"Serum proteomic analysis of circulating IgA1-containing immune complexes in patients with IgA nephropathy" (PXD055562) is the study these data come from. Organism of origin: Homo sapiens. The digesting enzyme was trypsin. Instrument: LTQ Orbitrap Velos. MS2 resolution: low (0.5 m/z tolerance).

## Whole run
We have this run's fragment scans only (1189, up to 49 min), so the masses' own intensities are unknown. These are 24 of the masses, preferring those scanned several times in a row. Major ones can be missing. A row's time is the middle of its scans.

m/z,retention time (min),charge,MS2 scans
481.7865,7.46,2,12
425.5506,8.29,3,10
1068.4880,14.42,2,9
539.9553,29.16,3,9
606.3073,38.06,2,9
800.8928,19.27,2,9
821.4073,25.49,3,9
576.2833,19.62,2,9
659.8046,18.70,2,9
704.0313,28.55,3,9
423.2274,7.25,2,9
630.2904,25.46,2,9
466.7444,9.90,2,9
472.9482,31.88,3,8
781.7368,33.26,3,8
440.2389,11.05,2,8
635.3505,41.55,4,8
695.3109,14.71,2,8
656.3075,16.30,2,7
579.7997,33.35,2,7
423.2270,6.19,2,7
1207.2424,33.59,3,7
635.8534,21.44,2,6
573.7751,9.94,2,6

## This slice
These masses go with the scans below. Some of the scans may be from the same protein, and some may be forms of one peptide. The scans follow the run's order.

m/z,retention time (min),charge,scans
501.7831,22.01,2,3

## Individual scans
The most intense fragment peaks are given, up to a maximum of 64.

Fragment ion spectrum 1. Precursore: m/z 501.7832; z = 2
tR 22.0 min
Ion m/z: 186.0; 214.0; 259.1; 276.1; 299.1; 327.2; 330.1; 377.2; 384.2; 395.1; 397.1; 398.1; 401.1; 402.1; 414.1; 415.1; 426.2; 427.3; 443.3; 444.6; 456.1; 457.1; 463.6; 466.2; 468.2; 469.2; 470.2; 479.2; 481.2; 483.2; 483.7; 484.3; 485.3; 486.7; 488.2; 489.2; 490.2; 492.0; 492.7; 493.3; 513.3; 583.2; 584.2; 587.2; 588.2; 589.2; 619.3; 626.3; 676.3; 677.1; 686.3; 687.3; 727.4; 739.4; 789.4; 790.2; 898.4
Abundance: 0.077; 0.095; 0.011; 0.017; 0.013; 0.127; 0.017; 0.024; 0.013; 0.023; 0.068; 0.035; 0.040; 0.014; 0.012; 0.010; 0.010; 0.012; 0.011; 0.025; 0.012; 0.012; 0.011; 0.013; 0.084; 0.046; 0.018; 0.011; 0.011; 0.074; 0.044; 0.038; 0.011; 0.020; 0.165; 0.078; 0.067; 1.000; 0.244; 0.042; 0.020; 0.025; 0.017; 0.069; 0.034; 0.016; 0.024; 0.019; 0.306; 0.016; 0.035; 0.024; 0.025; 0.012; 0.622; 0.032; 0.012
Sequences that fit:
1. QGEVVLTTR	0.60
From: Alpha-tectorin (TECTA, O75443), if the peptide is right
Identified fragments: y3 377.2; b2 186.0; b7 727.4; b4-NH3 397.1; precursor-H2O²⁺ 492.7

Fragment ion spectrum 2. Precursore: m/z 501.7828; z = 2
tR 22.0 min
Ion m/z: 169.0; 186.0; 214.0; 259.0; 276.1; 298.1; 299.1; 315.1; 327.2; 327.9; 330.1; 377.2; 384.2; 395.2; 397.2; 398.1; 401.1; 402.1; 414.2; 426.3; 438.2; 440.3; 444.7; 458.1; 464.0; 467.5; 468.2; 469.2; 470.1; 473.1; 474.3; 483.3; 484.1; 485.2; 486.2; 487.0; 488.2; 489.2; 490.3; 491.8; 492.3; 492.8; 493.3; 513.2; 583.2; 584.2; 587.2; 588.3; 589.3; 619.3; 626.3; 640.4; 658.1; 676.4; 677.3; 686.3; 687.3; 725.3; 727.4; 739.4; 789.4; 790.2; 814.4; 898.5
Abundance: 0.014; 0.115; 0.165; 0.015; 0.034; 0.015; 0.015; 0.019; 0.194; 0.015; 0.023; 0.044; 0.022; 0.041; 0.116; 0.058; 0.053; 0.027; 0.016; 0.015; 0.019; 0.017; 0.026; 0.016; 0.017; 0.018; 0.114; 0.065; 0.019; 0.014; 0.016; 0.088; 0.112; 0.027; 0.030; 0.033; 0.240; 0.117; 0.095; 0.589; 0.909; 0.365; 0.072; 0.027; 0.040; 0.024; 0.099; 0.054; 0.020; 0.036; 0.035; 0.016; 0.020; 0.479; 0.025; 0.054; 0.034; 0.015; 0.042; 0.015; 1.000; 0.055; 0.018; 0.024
Sequences that fit:
1. QGEVVLTTR	0.85
From: Alpha-tectorin (TECTA, O75443)
Identified fragments: y2 276.1; y3 377.2; b2 186.0; b5 513.2; b6 626.3; b7 727.4; b4-NH3 397.2

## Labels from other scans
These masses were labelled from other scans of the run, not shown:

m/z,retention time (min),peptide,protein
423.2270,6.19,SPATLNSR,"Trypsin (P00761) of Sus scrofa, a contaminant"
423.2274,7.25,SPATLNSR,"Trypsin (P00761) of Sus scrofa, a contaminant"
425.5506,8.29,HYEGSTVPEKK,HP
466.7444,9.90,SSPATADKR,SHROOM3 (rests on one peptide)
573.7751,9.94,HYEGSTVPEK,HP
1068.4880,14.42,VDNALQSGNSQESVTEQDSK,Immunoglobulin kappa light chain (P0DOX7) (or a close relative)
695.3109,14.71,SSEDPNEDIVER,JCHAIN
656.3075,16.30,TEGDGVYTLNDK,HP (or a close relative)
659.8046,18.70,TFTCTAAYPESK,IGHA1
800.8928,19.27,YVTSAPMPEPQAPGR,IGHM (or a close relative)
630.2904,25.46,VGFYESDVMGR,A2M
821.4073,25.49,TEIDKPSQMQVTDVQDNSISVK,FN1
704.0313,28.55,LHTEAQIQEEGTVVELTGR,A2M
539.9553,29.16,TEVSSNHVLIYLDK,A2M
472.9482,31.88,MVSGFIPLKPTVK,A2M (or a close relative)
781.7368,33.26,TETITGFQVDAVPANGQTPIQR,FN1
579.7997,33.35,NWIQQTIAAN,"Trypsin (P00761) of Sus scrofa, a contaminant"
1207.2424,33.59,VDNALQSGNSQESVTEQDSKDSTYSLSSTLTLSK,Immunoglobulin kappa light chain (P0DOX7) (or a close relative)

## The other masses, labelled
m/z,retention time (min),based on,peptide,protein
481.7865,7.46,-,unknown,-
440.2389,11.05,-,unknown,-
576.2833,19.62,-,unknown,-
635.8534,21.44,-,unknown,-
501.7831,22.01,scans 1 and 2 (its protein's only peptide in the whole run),QGEVVLTTR,TECTA (rests on one peptide)
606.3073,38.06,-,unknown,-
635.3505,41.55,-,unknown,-